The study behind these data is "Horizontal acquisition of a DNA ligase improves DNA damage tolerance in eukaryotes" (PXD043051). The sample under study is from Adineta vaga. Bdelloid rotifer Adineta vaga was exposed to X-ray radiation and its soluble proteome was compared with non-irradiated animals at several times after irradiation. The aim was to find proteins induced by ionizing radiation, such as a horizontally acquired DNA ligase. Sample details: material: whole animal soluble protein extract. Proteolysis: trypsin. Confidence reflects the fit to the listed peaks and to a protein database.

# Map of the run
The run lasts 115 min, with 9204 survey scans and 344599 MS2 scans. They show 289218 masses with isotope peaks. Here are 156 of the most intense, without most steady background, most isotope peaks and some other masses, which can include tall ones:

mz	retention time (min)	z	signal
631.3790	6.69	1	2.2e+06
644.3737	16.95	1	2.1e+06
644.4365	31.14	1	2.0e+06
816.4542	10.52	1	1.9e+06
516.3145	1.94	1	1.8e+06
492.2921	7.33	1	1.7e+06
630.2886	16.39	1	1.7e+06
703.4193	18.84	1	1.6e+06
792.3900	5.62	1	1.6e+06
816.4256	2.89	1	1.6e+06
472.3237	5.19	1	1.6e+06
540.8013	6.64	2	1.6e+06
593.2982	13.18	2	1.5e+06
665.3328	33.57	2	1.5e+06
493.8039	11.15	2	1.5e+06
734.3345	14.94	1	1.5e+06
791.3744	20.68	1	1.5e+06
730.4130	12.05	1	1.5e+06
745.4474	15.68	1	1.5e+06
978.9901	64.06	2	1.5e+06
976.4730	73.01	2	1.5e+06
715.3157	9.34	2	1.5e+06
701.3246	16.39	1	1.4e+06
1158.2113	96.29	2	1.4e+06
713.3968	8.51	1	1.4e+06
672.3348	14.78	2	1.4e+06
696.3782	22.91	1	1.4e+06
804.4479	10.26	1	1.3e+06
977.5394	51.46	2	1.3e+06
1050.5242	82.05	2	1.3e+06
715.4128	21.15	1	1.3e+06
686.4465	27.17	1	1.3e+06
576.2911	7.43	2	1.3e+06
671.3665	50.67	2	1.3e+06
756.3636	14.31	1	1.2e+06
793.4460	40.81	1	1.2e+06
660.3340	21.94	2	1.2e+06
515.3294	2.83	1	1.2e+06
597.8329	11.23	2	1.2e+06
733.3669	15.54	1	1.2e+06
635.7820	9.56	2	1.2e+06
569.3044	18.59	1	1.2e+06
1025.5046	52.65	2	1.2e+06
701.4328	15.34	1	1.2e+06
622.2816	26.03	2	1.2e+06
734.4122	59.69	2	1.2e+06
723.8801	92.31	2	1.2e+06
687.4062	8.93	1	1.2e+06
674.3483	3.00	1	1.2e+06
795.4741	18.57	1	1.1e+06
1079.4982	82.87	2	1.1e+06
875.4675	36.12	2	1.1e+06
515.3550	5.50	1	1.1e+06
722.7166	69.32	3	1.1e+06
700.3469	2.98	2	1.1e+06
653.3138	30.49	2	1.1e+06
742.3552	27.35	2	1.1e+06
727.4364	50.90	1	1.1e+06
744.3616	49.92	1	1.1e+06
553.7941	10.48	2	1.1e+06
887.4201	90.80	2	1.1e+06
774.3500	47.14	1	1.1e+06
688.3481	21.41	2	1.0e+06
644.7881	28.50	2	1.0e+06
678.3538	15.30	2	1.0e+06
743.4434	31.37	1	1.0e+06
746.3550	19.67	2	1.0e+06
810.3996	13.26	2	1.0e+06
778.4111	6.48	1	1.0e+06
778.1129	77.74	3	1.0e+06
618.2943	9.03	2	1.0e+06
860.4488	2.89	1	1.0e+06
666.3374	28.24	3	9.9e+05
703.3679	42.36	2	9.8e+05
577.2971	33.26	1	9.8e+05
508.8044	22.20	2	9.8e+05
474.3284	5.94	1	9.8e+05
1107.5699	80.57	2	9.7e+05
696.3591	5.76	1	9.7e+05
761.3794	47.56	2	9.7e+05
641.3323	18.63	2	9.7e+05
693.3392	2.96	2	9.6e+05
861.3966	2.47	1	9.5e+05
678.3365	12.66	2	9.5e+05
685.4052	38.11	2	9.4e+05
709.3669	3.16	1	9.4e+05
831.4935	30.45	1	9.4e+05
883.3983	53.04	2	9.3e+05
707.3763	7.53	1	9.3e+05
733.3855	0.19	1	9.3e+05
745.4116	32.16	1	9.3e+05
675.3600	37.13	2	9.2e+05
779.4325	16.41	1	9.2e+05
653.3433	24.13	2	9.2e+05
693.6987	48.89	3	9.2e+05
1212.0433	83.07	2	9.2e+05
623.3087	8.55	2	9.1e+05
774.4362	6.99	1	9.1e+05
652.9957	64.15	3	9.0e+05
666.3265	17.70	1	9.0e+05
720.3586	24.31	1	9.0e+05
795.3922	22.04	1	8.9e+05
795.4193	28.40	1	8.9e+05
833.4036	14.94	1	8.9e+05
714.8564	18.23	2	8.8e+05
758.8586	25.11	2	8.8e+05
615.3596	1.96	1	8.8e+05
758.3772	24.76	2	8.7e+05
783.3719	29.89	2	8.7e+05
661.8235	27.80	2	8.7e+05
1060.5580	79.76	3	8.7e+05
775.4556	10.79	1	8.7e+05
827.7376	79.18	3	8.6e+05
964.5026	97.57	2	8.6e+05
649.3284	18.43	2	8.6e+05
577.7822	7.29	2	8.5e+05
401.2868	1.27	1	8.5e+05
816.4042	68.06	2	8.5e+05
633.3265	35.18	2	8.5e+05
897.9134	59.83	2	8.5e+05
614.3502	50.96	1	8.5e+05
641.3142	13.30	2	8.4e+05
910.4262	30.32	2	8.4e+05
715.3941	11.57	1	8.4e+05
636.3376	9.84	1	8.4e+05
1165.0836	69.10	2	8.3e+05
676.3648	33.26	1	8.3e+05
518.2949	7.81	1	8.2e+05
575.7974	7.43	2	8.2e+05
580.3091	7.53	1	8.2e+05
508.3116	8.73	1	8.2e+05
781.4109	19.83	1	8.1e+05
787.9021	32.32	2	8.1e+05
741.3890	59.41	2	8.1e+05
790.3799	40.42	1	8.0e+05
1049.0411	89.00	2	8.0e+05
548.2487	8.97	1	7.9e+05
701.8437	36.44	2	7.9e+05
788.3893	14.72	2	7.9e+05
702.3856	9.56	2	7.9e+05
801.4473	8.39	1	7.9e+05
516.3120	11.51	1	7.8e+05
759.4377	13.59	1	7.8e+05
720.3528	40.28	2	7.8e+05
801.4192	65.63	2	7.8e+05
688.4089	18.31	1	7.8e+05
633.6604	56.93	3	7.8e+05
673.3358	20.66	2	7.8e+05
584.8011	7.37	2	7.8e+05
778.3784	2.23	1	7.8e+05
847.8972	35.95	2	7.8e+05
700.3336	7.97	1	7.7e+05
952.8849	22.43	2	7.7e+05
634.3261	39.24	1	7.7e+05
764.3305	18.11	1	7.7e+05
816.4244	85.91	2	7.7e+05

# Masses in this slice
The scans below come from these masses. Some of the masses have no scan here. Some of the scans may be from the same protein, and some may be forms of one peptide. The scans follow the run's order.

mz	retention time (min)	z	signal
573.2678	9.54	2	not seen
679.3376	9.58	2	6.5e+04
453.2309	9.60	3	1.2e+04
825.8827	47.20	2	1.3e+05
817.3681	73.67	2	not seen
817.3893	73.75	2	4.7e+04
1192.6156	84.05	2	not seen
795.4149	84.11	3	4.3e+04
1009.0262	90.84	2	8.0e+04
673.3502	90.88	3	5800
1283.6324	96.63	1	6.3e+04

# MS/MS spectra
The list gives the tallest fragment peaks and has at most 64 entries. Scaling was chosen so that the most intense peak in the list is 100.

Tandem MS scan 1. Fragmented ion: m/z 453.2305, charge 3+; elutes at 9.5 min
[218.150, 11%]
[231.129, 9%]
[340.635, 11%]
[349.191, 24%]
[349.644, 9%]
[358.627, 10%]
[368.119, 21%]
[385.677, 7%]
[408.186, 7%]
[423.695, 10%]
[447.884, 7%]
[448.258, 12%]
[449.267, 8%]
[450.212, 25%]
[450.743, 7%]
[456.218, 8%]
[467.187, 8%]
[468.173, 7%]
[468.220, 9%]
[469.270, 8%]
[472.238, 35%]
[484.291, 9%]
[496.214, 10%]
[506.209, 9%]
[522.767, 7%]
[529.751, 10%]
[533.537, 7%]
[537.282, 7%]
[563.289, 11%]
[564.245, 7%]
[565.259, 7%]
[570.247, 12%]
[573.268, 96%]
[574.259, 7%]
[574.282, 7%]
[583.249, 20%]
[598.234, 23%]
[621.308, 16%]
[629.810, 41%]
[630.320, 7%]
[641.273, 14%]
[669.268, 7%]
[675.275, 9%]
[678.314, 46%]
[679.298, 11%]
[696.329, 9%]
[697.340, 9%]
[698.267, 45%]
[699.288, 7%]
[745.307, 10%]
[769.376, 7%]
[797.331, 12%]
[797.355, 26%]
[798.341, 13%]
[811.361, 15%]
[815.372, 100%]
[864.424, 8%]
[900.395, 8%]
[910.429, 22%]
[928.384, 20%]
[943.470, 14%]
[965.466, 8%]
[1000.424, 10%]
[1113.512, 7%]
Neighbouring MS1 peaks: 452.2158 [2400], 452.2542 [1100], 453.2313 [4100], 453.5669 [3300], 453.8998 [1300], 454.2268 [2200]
Assignments: y2 (218.150) | y3 (349.191) | y4 (448.258) | y5 (563.289) | y6 (678.314) | y7 (815.372) | y7++ (408.186) | y8 (943.470) | y8++ (472.238) | y9++ (529.751) | y10++ (573.268) | y11++ (629.810) | b8 (910.429) | y7-NH3 (798.341) | int. HDD (368.119) | int. HDDV (467.187) | int. SDKH (468.220) | int. DKHD (496.214)
ID: VISDKHDDVMAK
Probability: 99%
Source protein: a variant or close relative of 26S proteasome regulatory subunit RPN2 C-terminal domain-containing protein (EDS130_LOCUS19402, A0A814NET9, Adineta ricciae)

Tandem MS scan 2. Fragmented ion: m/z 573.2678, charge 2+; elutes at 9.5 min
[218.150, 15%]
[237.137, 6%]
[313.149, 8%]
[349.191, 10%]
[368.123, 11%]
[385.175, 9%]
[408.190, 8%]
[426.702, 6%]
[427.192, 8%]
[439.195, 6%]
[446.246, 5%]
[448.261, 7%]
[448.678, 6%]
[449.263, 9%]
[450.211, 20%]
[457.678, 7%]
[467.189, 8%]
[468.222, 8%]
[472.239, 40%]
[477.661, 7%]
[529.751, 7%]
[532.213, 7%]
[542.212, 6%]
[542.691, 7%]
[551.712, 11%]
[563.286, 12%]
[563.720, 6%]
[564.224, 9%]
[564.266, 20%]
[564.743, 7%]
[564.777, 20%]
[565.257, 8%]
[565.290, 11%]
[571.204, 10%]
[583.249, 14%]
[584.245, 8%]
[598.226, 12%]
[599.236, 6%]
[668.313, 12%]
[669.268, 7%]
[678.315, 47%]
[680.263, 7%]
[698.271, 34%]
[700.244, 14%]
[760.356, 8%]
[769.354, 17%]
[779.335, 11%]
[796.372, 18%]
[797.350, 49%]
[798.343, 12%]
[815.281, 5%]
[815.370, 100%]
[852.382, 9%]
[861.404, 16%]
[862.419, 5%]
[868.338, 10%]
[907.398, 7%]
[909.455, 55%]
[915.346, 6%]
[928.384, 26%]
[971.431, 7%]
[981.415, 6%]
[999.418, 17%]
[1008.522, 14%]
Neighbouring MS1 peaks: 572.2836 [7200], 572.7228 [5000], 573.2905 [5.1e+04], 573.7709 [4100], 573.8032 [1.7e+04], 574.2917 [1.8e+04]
Compared with scan 1, this peptide measures about 212.15 Da lighter. Recurring here: that scan's y3, y4, y5, y6, y7, y7++, y8++ and y9++. Moved by the same mass: scan 1's b8 to 698.271 (b6 here).
Assignments: y2 (218.150) | y3 (349.191) | y4 (448.261) | y5 (563.286) | y6 (678.315) | y7 (815.370) | y7++ (408.190) | y8++ (472.239) | y9++ (529.751) | b4 (468.222) | b5 (583.249) | b6 (698.271) | b7 (797.350) | b8 (928.384) | b9 (999.418) | y7-NH3 (798.343) | b3-H2O (313.149) | b4-H2O (450.211) | b6-H2O (680.263) | b7-H2O (779.335) | b9-H2O (981.415) | a7 (769.354) | a9 (971.431) | precursor-H2O++ (564.266) | int. HDD (368.123) | int. HDDV (467.189)
ID: SDKHDDVMAK
Probability: 99%
Source protein: a variant or close relative of 26S proteasome regulatory subunit RPN2 C-terminal domain-containing protein (EDS130_LOCUS19402, A0A814NET9, Adineta ricciae)

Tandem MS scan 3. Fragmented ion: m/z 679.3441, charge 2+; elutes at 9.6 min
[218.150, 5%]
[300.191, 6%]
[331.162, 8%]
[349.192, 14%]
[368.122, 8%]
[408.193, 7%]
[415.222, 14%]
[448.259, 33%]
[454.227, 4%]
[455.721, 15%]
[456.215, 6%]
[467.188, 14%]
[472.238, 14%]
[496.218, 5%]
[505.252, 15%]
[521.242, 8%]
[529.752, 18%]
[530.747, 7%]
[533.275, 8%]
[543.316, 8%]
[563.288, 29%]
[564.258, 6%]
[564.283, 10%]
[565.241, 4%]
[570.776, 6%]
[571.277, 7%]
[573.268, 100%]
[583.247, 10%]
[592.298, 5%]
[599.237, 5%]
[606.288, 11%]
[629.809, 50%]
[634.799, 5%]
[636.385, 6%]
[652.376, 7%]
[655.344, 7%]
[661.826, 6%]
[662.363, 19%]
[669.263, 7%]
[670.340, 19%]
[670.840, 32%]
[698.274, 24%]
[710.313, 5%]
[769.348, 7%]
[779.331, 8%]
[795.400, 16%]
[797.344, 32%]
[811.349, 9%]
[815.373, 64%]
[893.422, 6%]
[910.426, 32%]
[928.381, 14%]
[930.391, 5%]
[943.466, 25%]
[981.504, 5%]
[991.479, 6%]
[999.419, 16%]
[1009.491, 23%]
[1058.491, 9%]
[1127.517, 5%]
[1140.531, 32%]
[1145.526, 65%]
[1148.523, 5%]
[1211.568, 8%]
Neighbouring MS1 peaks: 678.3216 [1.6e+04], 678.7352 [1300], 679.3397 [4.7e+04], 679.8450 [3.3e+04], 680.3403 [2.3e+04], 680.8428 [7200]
Same neutral mass as scan 1, in a different charge state and at about the same time. The peaks in common include scan 1's y5, y7, y7++, y8, y8++, y9++, y10++ and y11++.
Assignments: y2 (218.150) | y3 (349.192) | y4 (448.259) | y5 (563.288) | y7 (815.373) | y7++ (408.193) | y8 (943.466) | y8++ (472.238) | y9 (1058.491) | y9++ (529.752) | y10 (1145.526) | y10++ (573.268) | y11++ (629.809) | b3 (300.191) | b4 (415.222) | b5 (543.316) | b7 (795.400) | b8 (910.426) | b8++ (455.721) | b9 (1009.491) | b9++ (505.252) | b10 (1140.531) | b10++ (570.776) | b11 (1211.568) | b11++ (606.288) | y9-NH3++ (521.242) | y10-H2O (1127.517) | y10-H2O++ (564.258) | b6-H2O (662.363) | b9-H2O (991.479) | a9 (981.504) | precursor-H2O++ (670.340) | precursor-NH3++ (670.840) | int. SDK (331.162) | int. HDD (368.122) | int. HDDV (467.188) | int. DKHD (496.218) | b10++ 13C (571.277)
ID: VISDKHDDVMAK
Probability: 99%
Source protein: a variant or close relative of 26S proteasome regulatory subunit RPN2 C-terminal domain-containing protein (EDS130_LOCUS19402, A0A814NET9, Adineta ricciae)

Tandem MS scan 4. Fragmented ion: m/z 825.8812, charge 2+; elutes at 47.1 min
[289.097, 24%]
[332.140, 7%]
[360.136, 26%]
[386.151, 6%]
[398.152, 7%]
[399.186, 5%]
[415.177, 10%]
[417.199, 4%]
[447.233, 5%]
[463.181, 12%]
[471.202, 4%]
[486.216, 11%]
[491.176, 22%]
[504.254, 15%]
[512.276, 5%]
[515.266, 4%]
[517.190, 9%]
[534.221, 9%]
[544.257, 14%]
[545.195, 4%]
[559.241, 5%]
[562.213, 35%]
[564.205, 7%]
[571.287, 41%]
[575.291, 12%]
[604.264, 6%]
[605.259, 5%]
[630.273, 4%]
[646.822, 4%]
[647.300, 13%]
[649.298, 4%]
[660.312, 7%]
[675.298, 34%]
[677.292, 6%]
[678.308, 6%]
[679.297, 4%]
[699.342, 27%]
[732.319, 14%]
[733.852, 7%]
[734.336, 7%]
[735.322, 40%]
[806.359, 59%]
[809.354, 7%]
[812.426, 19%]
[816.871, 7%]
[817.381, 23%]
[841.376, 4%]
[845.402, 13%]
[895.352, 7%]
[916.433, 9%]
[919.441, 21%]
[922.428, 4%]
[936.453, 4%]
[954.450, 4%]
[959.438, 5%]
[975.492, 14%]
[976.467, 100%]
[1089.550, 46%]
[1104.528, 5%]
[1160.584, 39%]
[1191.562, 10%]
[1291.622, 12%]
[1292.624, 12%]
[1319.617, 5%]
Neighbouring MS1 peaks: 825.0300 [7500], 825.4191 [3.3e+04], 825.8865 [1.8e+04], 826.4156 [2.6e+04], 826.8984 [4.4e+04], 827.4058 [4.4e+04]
Assignments: y4 (447.233) | y5 (504.254) | y6 (575.291) | y7 (735.322) | y8 (806.359) | y9 (919.441) | y10 (976.467) | y11 (1089.550) | y12 (1160.584) | y13 (1291.622) | b3 (289.097) | b4 (360.136) | b5 (491.176) | b6 (562.213) | b7 (675.298) | b8 (732.319) | b9 (845.402) | b10 (916.433) | y10-NH3 (959.438) | a4 (332.140) | a5 (463.181) | a6 (534.221) | a7 (647.300) | precursor-H2O++ (816.871) | y13 13C (1292.624)
ID: C(cam)GAAMALGLAC(cam)AGTGNR
Probability: 99%
Source protein: 26S proteasome regulatory subunit RPN2 C-terminal domain-containing protein (EDS130_LOCUS19402, A0A814NET9, Adineta ricciae)

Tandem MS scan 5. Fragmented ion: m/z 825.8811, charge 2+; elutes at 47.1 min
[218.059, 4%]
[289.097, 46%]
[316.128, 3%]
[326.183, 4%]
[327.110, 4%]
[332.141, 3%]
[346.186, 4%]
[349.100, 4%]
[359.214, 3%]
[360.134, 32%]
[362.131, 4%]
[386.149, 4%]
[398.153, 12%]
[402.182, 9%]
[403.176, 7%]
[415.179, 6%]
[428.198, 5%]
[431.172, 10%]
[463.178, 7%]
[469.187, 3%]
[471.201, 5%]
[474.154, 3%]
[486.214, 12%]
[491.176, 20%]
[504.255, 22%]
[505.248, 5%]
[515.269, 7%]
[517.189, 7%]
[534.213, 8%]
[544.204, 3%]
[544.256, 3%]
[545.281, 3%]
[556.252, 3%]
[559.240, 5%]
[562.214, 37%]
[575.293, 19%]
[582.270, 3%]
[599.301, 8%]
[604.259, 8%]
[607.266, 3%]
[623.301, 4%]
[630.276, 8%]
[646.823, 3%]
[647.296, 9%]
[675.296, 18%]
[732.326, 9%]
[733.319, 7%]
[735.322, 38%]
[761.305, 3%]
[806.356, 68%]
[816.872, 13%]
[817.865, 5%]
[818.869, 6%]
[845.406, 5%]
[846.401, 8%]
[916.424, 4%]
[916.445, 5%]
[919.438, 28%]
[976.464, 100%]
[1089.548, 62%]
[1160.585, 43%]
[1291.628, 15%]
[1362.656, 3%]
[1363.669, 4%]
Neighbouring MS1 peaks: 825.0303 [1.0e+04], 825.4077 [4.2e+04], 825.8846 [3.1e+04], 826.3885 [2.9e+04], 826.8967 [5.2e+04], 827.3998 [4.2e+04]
The same precursor as scan 4 and at about the same time. Shared peaks include that scan's y6, y7, y8, y9, y10, y11, y12 and y13.
Assignments: y3 (346.186) | y5 (504.255) | y6 (575.293) | y7 (735.322) | y8 (806.356) | y9 (919.438) | y10 (976.464) | y11 (1089.548) | y11++ (545.281) | y12 (1160.585) | y13 (1291.628) | y14 (1362.656) | b2 (218.059) | b3 (289.097) | b4 (360.134) | b5 (491.176) | b6 (562.214) | b7 (675.296) | b8 (732.326) | b9 (845.406) | b10 (916.445) | b6-H2O (544.204) | a4 (332.141) | a5 (463.178) | precursor-H2O++ (816.872) | int. GLAC(cam) (402.182) | y14 13C (1363.669)
ID: C(cam)GAAMALGLAC(cam)AGTGNR
Probability: 99%
Source protein: 26S proteasome regulatory subunit RPN2 C-terminal domain-containing protein (EDS130_LOCUS19402, A0A814NET9, Adineta ricciae)

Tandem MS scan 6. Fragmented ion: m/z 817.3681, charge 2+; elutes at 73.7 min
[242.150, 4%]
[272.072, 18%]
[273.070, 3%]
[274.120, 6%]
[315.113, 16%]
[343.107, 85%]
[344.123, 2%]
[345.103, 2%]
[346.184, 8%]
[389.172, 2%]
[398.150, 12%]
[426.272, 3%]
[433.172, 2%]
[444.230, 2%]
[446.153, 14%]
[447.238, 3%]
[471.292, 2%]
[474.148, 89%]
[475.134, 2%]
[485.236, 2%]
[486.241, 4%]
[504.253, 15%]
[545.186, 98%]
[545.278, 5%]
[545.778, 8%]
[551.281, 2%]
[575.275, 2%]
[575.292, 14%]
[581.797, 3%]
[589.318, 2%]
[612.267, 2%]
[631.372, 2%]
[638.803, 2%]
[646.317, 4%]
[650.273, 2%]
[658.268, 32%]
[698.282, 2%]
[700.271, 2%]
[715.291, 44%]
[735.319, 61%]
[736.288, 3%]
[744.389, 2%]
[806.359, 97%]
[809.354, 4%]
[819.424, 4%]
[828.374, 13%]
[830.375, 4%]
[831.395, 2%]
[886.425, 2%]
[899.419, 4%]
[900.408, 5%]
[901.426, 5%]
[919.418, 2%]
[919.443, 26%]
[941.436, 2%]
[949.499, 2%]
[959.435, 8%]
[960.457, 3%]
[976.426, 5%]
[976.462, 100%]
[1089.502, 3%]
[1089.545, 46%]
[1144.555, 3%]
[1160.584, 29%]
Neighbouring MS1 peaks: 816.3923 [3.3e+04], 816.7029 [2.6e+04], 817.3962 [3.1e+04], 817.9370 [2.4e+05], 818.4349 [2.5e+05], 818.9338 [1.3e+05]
Compared with scan 5, this peptide measures about 17.03 Da lighter. Shared peaks include that scan's y6, y7, y8, y9, y10, y11, y11++ and y12. Moved by the same mass: that scan's b3 to 272.072, b4 to 343.107, b5 to 474.148, b6 to 545.186, b7 to 658.268.
Assignments: y3 (346.184) | y5 (504.253) | y6 (575.292) | y7 (735.319) | y8 (806.359) | y9 (919.443) | y10 (976.462) | y11 (1089.545) | y11++ (545.278) | y12 (1160.584) | y13++ (646.317) | b3 (272.072) | b4 (343.107) | b5 (474.148) | b6 (545.186) | b7 (658.268) | b8 (715.291) | b9 (828.374) | b10 (899.419) | y5-H2O (486.241) | y9-H2O (901.426) | y10-NH3 (959.435) | a4 (315.113) | a5 (446.153) | int. ALG (242.150)
ID: C(pyrocam)GAAMALGLAC(cam)AGTGNR
Probability: 70%
Source protein: 26S proteasome regulatory subunit RPN2 C-terminal domain-containing protein (EDS130_LOCUS19402, A0A814NET9, Adineta ricciae), if the peptide is right

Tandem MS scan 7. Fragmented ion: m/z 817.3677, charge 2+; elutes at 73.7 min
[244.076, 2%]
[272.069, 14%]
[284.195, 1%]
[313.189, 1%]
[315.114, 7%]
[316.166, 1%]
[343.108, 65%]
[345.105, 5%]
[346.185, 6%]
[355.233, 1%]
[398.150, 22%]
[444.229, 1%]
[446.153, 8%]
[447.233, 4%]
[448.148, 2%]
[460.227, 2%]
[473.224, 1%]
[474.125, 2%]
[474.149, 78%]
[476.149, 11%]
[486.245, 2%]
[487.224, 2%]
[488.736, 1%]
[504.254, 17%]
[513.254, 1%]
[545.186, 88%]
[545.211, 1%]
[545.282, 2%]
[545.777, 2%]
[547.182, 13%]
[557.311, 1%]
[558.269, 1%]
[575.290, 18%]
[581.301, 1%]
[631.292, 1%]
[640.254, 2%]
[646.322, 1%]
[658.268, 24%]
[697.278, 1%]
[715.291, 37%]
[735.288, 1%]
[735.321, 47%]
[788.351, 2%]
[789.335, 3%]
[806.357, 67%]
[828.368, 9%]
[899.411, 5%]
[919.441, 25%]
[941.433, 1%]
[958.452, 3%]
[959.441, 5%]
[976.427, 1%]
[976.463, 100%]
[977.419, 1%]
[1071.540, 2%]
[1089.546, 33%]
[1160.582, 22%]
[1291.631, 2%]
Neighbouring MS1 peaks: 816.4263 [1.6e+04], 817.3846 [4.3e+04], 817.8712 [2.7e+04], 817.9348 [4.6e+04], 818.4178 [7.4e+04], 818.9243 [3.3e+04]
Relative to scan 5, the neutral mass is about 17.03 Da lighter. The peaks in common include that scan's y7, y8, y9, y10, y11, y11++, y12 and y13. Moved by the same mass: scan 5's b3 to 272.069, b4 to 343.108, b5 to 474.149, b6 to 545.186, b7 to 658.268.
Assignments: y3 (346.185) | y4 (447.233) | y5 (504.254) | y6 (575.290) | y7 (735.321) | y8 (806.357) | y9 (919.441) | y9++ (460.227) | y10 (976.463) | y10++ (488.736) | y11 (1089.546) | y11++ (545.282) | y12 (1160.582) | y13 (1291.631) | y13++ (646.322) | b3 (272.069) | b4 (343.108) | b5 (474.149) | b6 (545.186) | b7 (658.268) | b8 (715.291) | b9 (828.368) | b10 (899.411) | y5-H2O (486.245) | y5-NH3 (487.224) | y6-NH3 (558.269) | y8-H2O (788.351) | y8-NH3 (789.335) | y10-H2O (958.452) | y10-NH3 (959.441) | y11-H2O (1071.540) | b7-H2O (640.254) | b8-H2O (697.278) | a3 (244.076) | a4 (315.114) | a5 (446.153) | int. LGL (284.195) | int. ALGL (355.233)
ID: C(pyrocam)GAAMALGLAC(cam)AGTGNR
Probability: 70%
Source protein: 26S proteasome regulatory subunit RPN2 C-terminal domain-containing protein (EDS130_LOCUS19402, A0A814NET9, Adineta ricciae), if the peptide is right

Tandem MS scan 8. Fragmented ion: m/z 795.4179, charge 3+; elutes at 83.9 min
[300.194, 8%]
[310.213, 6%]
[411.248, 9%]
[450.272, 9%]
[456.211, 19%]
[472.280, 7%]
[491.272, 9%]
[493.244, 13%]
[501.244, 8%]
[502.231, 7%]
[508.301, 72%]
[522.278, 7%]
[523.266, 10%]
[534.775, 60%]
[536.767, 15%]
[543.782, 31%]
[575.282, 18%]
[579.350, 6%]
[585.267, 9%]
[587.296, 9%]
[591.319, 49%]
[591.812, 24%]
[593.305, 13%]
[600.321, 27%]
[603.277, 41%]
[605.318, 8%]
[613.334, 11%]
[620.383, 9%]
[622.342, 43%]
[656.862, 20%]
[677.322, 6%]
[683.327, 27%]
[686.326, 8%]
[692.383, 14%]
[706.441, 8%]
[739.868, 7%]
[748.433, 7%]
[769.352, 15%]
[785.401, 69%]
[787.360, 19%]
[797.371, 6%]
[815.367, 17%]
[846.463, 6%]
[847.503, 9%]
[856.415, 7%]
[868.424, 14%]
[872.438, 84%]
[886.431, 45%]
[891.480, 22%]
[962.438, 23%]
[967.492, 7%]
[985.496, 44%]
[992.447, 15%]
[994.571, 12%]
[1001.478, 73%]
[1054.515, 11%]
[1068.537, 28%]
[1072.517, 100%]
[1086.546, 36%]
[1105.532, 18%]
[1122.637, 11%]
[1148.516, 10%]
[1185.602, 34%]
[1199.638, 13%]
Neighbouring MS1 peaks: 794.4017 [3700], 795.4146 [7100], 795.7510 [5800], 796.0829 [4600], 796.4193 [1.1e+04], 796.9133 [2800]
Assignments: y3 (411.248) | y4 (508.301) | y5 (622.342) | y6 (785.401) | y7 (872.438) | y8 (1001.478) | y8++ (501.244) | y9 (1072.517) | y9++ (536.767) | y10 (1185.602) | y10++ (593.305) | y16++ (891.480) | b4 (456.211) | b5 (603.277) | b7 (787.360) | b8 (886.431) | b9 (985.496) | b10 (1086.546) | b11 (1199.638) | y4-NH3 (491.272) | y5-NH3 (605.318) | y9-H2O (1054.515) | b5-H2O (585.267) | b7-H2O (769.352) | b8-H2O (868.424) | b9-H2O (967.492) | b10-H2O (1068.537) | a5 (575.282) | int. VVT (300.194) | int. EQFP (502.231)
ID: PTEQFPSVVTLLAESYNPHVR
Probability: 50%
Runners-up: TPEQFPSVVTLLAESYNPHVR (20%)
Two adjacent residues could be the other way round.

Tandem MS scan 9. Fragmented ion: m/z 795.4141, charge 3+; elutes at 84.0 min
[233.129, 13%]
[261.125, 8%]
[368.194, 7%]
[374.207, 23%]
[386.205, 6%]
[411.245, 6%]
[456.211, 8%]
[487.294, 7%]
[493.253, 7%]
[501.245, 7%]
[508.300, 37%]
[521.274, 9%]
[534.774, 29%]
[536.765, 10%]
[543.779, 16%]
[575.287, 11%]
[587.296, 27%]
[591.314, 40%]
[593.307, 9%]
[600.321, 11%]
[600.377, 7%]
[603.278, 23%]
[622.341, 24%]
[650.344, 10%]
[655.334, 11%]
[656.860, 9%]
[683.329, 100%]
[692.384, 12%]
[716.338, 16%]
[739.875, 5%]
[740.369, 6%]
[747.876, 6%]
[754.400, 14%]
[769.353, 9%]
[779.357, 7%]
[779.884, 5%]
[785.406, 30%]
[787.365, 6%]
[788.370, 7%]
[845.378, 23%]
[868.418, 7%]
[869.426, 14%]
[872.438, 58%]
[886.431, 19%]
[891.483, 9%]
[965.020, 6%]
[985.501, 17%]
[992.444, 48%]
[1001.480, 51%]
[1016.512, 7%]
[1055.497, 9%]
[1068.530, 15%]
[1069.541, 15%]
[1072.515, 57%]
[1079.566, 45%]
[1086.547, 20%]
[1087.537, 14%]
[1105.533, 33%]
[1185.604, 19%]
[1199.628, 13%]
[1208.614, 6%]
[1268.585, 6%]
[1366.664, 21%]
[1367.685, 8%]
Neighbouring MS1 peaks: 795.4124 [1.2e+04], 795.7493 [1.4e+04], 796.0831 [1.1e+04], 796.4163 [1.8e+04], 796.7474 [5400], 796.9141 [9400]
Assignments: y3 (411.245) | y4 (508.300) | y5 (622.341) | y6 (785.406) | y7 (872.438) | y8 (1001.480) | y8++ (501.245) | y9 (1072.515) | y9++ (536.765) | y10 (1185.604) | y10++ (593.307) | y16++ (891.483) | y17++ (965.020) | b4 (456.211) | b5 (603.278) | b7 (787.365) | b8 (886.431) | b9 (985.501) | b10 (1086.547) | b11 (1199.628) | y9-NH3 (1055.497) | b7-H2O (769.353) | b8-H2O (868.418) | b10-H2O (1068.530) | a5 (575.287) | b10-H2O 13C (1069.541)
ID: TPEQFPSVVTLLAESYNPHVR
Probability: 90%
Runners-up: PTEQFPSVVTLLAESYNPHVR (10%)
Two adjacent residues could be the other way round.
Source protein: 26S proteasome regulatory subunit RPN2 C-terminal domain-containing protein (EDS130_LOCUS19402, A0A814NET9, Adineta ricciae)
Another precursor seems to contribute: LLPYIFEEPEWR/2 at m/z 796.41, with b4 (487.294) | y4 (587.296) | b5 (600.377) | y5 (716.338) | y6 (845.378) | y7 (992.444) | y8 (1105.533)

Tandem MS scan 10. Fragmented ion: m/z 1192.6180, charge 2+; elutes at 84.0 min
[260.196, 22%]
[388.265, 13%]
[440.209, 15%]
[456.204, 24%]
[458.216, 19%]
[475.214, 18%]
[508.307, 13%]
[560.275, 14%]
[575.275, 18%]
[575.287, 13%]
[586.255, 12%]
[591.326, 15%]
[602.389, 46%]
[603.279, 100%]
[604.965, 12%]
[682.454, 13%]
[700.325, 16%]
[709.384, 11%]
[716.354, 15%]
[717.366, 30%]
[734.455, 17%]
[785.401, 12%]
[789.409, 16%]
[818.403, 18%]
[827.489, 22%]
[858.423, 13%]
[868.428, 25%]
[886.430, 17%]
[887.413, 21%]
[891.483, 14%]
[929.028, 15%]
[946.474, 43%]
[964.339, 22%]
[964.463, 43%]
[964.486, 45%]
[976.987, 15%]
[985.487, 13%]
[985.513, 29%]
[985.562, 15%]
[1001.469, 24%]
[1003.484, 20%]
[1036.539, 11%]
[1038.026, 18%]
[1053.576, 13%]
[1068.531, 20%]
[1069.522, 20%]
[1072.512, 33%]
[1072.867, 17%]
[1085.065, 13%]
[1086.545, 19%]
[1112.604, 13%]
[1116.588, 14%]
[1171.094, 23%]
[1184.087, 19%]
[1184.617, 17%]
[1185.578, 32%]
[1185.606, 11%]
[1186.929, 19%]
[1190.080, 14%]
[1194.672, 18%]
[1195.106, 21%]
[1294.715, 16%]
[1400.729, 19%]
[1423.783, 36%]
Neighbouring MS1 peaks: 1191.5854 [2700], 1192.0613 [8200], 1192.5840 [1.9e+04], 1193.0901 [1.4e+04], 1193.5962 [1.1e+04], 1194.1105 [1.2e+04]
Same neutral mass as scan 9, at another charge and at about the same time. Recurring here: scan 9's b9, b10, y4, y6, y8, y9, y10 and y16++.
Assignments: y4 (508.307) | y6 (785.401) | y8 (1001.469) | y9 (1072.512) | y10 (1185.606) | y16++ (891.483) | b4 (456.204) | b5 (603.279) | b6 (700.325) | b8 (886.430) | b9 (985.487) | b10 (1086.545) | y19-NH3++ (1085.065) | b5-NH3 (586.255) | b8-H2O (868.428) | b10-H2O (1068.531) | b10-NH3 (1069.522) | b12-H2O (1294.715) | precursor-NH3++ (1184.087)
ID: TPEQFPSVVTLLAESYNPHVR
Probability: 99%
Source protein: 26S proteasome regulatory subunit RPN2 C-terminal domain-containing protein (EDS130_LOCUS19402, A0A814NET9, Adineta ricciae)

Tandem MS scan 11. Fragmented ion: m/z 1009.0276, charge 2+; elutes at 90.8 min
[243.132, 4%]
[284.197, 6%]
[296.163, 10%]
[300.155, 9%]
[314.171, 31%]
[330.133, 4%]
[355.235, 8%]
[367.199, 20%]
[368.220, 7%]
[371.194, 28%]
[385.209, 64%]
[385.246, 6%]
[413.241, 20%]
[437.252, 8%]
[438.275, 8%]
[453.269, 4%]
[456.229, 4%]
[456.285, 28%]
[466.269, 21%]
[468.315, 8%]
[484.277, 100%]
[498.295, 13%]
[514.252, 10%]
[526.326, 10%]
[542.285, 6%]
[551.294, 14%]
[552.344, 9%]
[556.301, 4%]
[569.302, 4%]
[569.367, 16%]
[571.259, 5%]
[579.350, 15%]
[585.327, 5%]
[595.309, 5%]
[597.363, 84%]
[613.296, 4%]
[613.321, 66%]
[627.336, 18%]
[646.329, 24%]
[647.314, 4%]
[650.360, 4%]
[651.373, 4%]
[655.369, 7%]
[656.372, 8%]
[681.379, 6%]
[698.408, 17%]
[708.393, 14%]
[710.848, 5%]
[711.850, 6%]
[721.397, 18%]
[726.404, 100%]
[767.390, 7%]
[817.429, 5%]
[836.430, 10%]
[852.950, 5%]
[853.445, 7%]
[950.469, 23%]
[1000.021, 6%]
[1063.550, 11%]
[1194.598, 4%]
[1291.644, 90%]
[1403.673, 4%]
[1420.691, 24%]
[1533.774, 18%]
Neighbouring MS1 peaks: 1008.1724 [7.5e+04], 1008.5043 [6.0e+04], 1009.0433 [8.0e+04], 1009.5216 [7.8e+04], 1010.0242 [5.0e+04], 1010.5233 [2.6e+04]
Assignments: y3 (437.252) | y4 (551.294) | y5 (650.360) | y6 (721.397) | y7 (836.430) | y8 (950.469) | y9 (1063.550) | y10 (1194.598) | y11 (1291.644) | y11++ (646.329) | y12 (1420.691) | y12++ (710.848) | y13 (1533.774) | y13++ (767.390) | b3 (314.171) | b4 (385.209) | b5 (484.277) | b6 (597.363) | b7 (726.404) | y12-NH3 (1403.673) | b3-H2O (296.163) | b4-H2O (367.199) | b5-H2O (466.269) | b6-H2O (579.350) | b7-H2O (708.393) | a5 (456.285) | a6 (569.367) | a7 (698.408) | precursor-H2O++ (1000.021) | int. IAV (284.197) | int. AIAV (355.235) | int. AVLE (413.241) | int. PMLN (456.229) | int. PMLND (571.259)
ID: EAIAVLEPMLNDAVNYVR
Probability: 99%
Source protein: 26S proteasome regulatory subunit RPN2 C-terminal domain-containing protein (EDS130_LOCUS19402, A0A814NET9, Adineta ricciae)

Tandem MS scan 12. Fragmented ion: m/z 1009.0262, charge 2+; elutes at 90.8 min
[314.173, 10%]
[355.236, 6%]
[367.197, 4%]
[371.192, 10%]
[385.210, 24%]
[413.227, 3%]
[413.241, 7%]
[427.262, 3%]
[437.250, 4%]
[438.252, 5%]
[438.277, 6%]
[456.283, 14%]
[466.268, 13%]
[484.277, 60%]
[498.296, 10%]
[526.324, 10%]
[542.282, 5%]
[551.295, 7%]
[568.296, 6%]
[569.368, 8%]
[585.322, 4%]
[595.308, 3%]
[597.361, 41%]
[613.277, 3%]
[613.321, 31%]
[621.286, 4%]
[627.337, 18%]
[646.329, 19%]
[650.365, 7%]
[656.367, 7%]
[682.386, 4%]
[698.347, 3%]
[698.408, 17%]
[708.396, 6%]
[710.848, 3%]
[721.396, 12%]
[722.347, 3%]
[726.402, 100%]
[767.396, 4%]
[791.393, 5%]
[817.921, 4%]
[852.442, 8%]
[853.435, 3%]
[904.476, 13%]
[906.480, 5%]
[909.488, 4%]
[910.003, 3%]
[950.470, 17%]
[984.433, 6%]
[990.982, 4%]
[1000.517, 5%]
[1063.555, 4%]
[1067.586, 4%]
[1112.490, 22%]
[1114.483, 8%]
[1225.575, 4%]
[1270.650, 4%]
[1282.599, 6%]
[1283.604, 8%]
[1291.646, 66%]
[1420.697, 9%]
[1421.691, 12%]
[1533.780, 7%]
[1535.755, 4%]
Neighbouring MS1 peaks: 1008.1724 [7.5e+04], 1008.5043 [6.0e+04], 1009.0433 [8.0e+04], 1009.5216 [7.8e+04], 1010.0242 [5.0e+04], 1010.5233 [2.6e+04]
Same precursor as scan 11 and at about the same time. The peaks in common include that scan's y8, y9, y11, y11++, y12, y12++, y13 and y13++.
Assignments: y3 (437.250) | y4 (551.295) | y5 (650.365) | y6 (721.396) | y8 (950.470) | y9 (1063.555) | y11 (1291.646) | y11++ (646.329) | y12 (1420.697) | y12++ (710.848) | y13 (1533.780) | y13++ (767.396) | y15++ (852.442) | b3 (314.173) | b4 (385.210) | b5 (484.277) | b6 (597.361) | b7 (726.402) | b10 (1067.586) | b4-H2O (367.197) | b5-H2O (466.268) | b7-H2O (708.396) | a5 (456.283) | a6 (569.368) | a7 (698.408) | precursor-NH3++ (1000.517) | int. AIAV (355.236) | int. AVLE (413.241) | y12 13C (1421.691)
ID: EAIAVLEPMLNDAVNYVR
Probability: 99%
Source protein: 26S proteasome regulatory subunit RPN2 C-terminal domain-containing protein (EDS130_LOCUS19402, A0A814NET9, Adineta ricciae)
Another precursor seems to contribute: GIITDSFGIGADFDSEIMK/2 at m/z 1008.49, with b8 (791.393) | b9 (904.476) | y8 (984.433) | y10 (1112.490) | y11 (1225.575) | y12 (1282.599)

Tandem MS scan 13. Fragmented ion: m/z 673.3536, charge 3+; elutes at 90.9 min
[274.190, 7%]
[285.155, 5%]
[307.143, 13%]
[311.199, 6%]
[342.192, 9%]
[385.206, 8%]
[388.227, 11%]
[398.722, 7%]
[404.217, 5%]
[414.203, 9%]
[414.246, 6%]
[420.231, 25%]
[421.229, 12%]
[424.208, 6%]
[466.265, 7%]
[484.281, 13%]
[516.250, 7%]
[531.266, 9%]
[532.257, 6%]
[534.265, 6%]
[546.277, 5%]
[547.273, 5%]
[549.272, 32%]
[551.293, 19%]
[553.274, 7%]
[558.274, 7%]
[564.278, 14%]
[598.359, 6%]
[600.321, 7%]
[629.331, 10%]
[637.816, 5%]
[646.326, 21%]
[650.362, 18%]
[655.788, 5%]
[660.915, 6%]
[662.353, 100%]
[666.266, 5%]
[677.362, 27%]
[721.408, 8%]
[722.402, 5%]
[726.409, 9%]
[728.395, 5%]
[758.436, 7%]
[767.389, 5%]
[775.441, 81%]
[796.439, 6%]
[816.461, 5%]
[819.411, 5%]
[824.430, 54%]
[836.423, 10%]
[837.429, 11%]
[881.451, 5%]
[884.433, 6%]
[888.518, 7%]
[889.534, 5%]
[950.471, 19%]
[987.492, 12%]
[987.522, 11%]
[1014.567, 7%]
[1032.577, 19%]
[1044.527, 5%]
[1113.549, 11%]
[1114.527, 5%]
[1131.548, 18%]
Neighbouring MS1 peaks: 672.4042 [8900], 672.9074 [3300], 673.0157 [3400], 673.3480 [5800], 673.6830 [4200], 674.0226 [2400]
Assignments: y2 (274.190) | y4 (551.293) | y5 (650.362) | y6 (721.408) | y7 (836.423) | y8 (950.471) | y11++ (646.326) | y13++ (767.389) | b4 (385.206) | b5 (484.281) | b7 (726.409) | y3-NH3 (420.231) | y4-NH3 (534.265) | y7-NH3 (819.411) | y11-NH3++ (637.816) | b5-H2O (466.265) | int. AVN (285.155) | y7 13C (837.429)
ID: EAIAVLEPMLNDAVNYVR with an M+1 precursor
Probability: 99%
Source protein: 26S proteasome regulatory subunit RPN2 C-terminal domain-containing protein (EDS130_LOCUS19402, A0A814NET9, Adineta ricciae)

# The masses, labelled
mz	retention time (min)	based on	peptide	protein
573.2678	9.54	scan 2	SDKHDDVMAK	a variant or close relative of 26S proteasome regulatory subunit RPN2 C-terminal domain-containing protein (A0A814NET9)
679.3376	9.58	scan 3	VISDKHDDVMAK	a variant or close relative of 26S proteasome regulatory subunit RPN2 C-terminal domain-containing protein (A0A814NET9)
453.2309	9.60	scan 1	VISDKHDDVMAK	a variant or close relative of 26S proteasome regulatory subunit RPN2 C-terminal domain-containing protein (A0A814NET9)
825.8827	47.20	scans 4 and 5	C(cam)GAAMALGLAC(cam)AGTGNR	26S proteasome regulatory subunit RPN2 C-terminal domain-containing protein (A0A814NET9)
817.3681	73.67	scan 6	C(pyrocam)GAAMALGLAC(cam)AGTGNR (uncertain)	26S proteasome regulatory subunit RPN2 C-terminal domain-containing protein (A0A814NET9), if the peptide is right
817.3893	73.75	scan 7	C(pyrocam)GAAMALGLAC(cam)AGTGNR (uncertain)	26S proteasome regulatory subunit RPN2 C-terminal domain-containing protein (A0A814NET9), if the peptide is right
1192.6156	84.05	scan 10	TPEQFPSVVTLLAESYNPHVR	26S proteasome regulatory subunit RPN2 C-terminal domain-containing protein (A0A814NET9)
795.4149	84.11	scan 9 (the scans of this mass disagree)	TPEQFPSVVTLLAESYNPHVR	26S proteasome regulatory subunit RPN2 C-terminal domain-containing protein (A0A814NET9)
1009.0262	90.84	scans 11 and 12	EAIAVLEPMLNDAVNYVR	26S proteasome regulatory subunit RPN2 C-terminal domain-containing protein (A0A814NET9)
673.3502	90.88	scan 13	EAIAVLEPMLNDAVNYVR with an M+1 precursor	26S proteasome regulatory subunit RPN2 C-terminal domain-containing protein (A0A814NET9)
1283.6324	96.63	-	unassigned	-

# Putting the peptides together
- Scans 1, 2, 3, 4, 5, 9, 10, 11, 12 and 13: 5 peptides of 26S proteasome regulatory subunit RPN2 C-terminal domain-containing protein (EDS130_LOCUS19402, A0A814NET9, Adineta ricciae) or of its close relatives. Scans 6 and 7 may belong here too.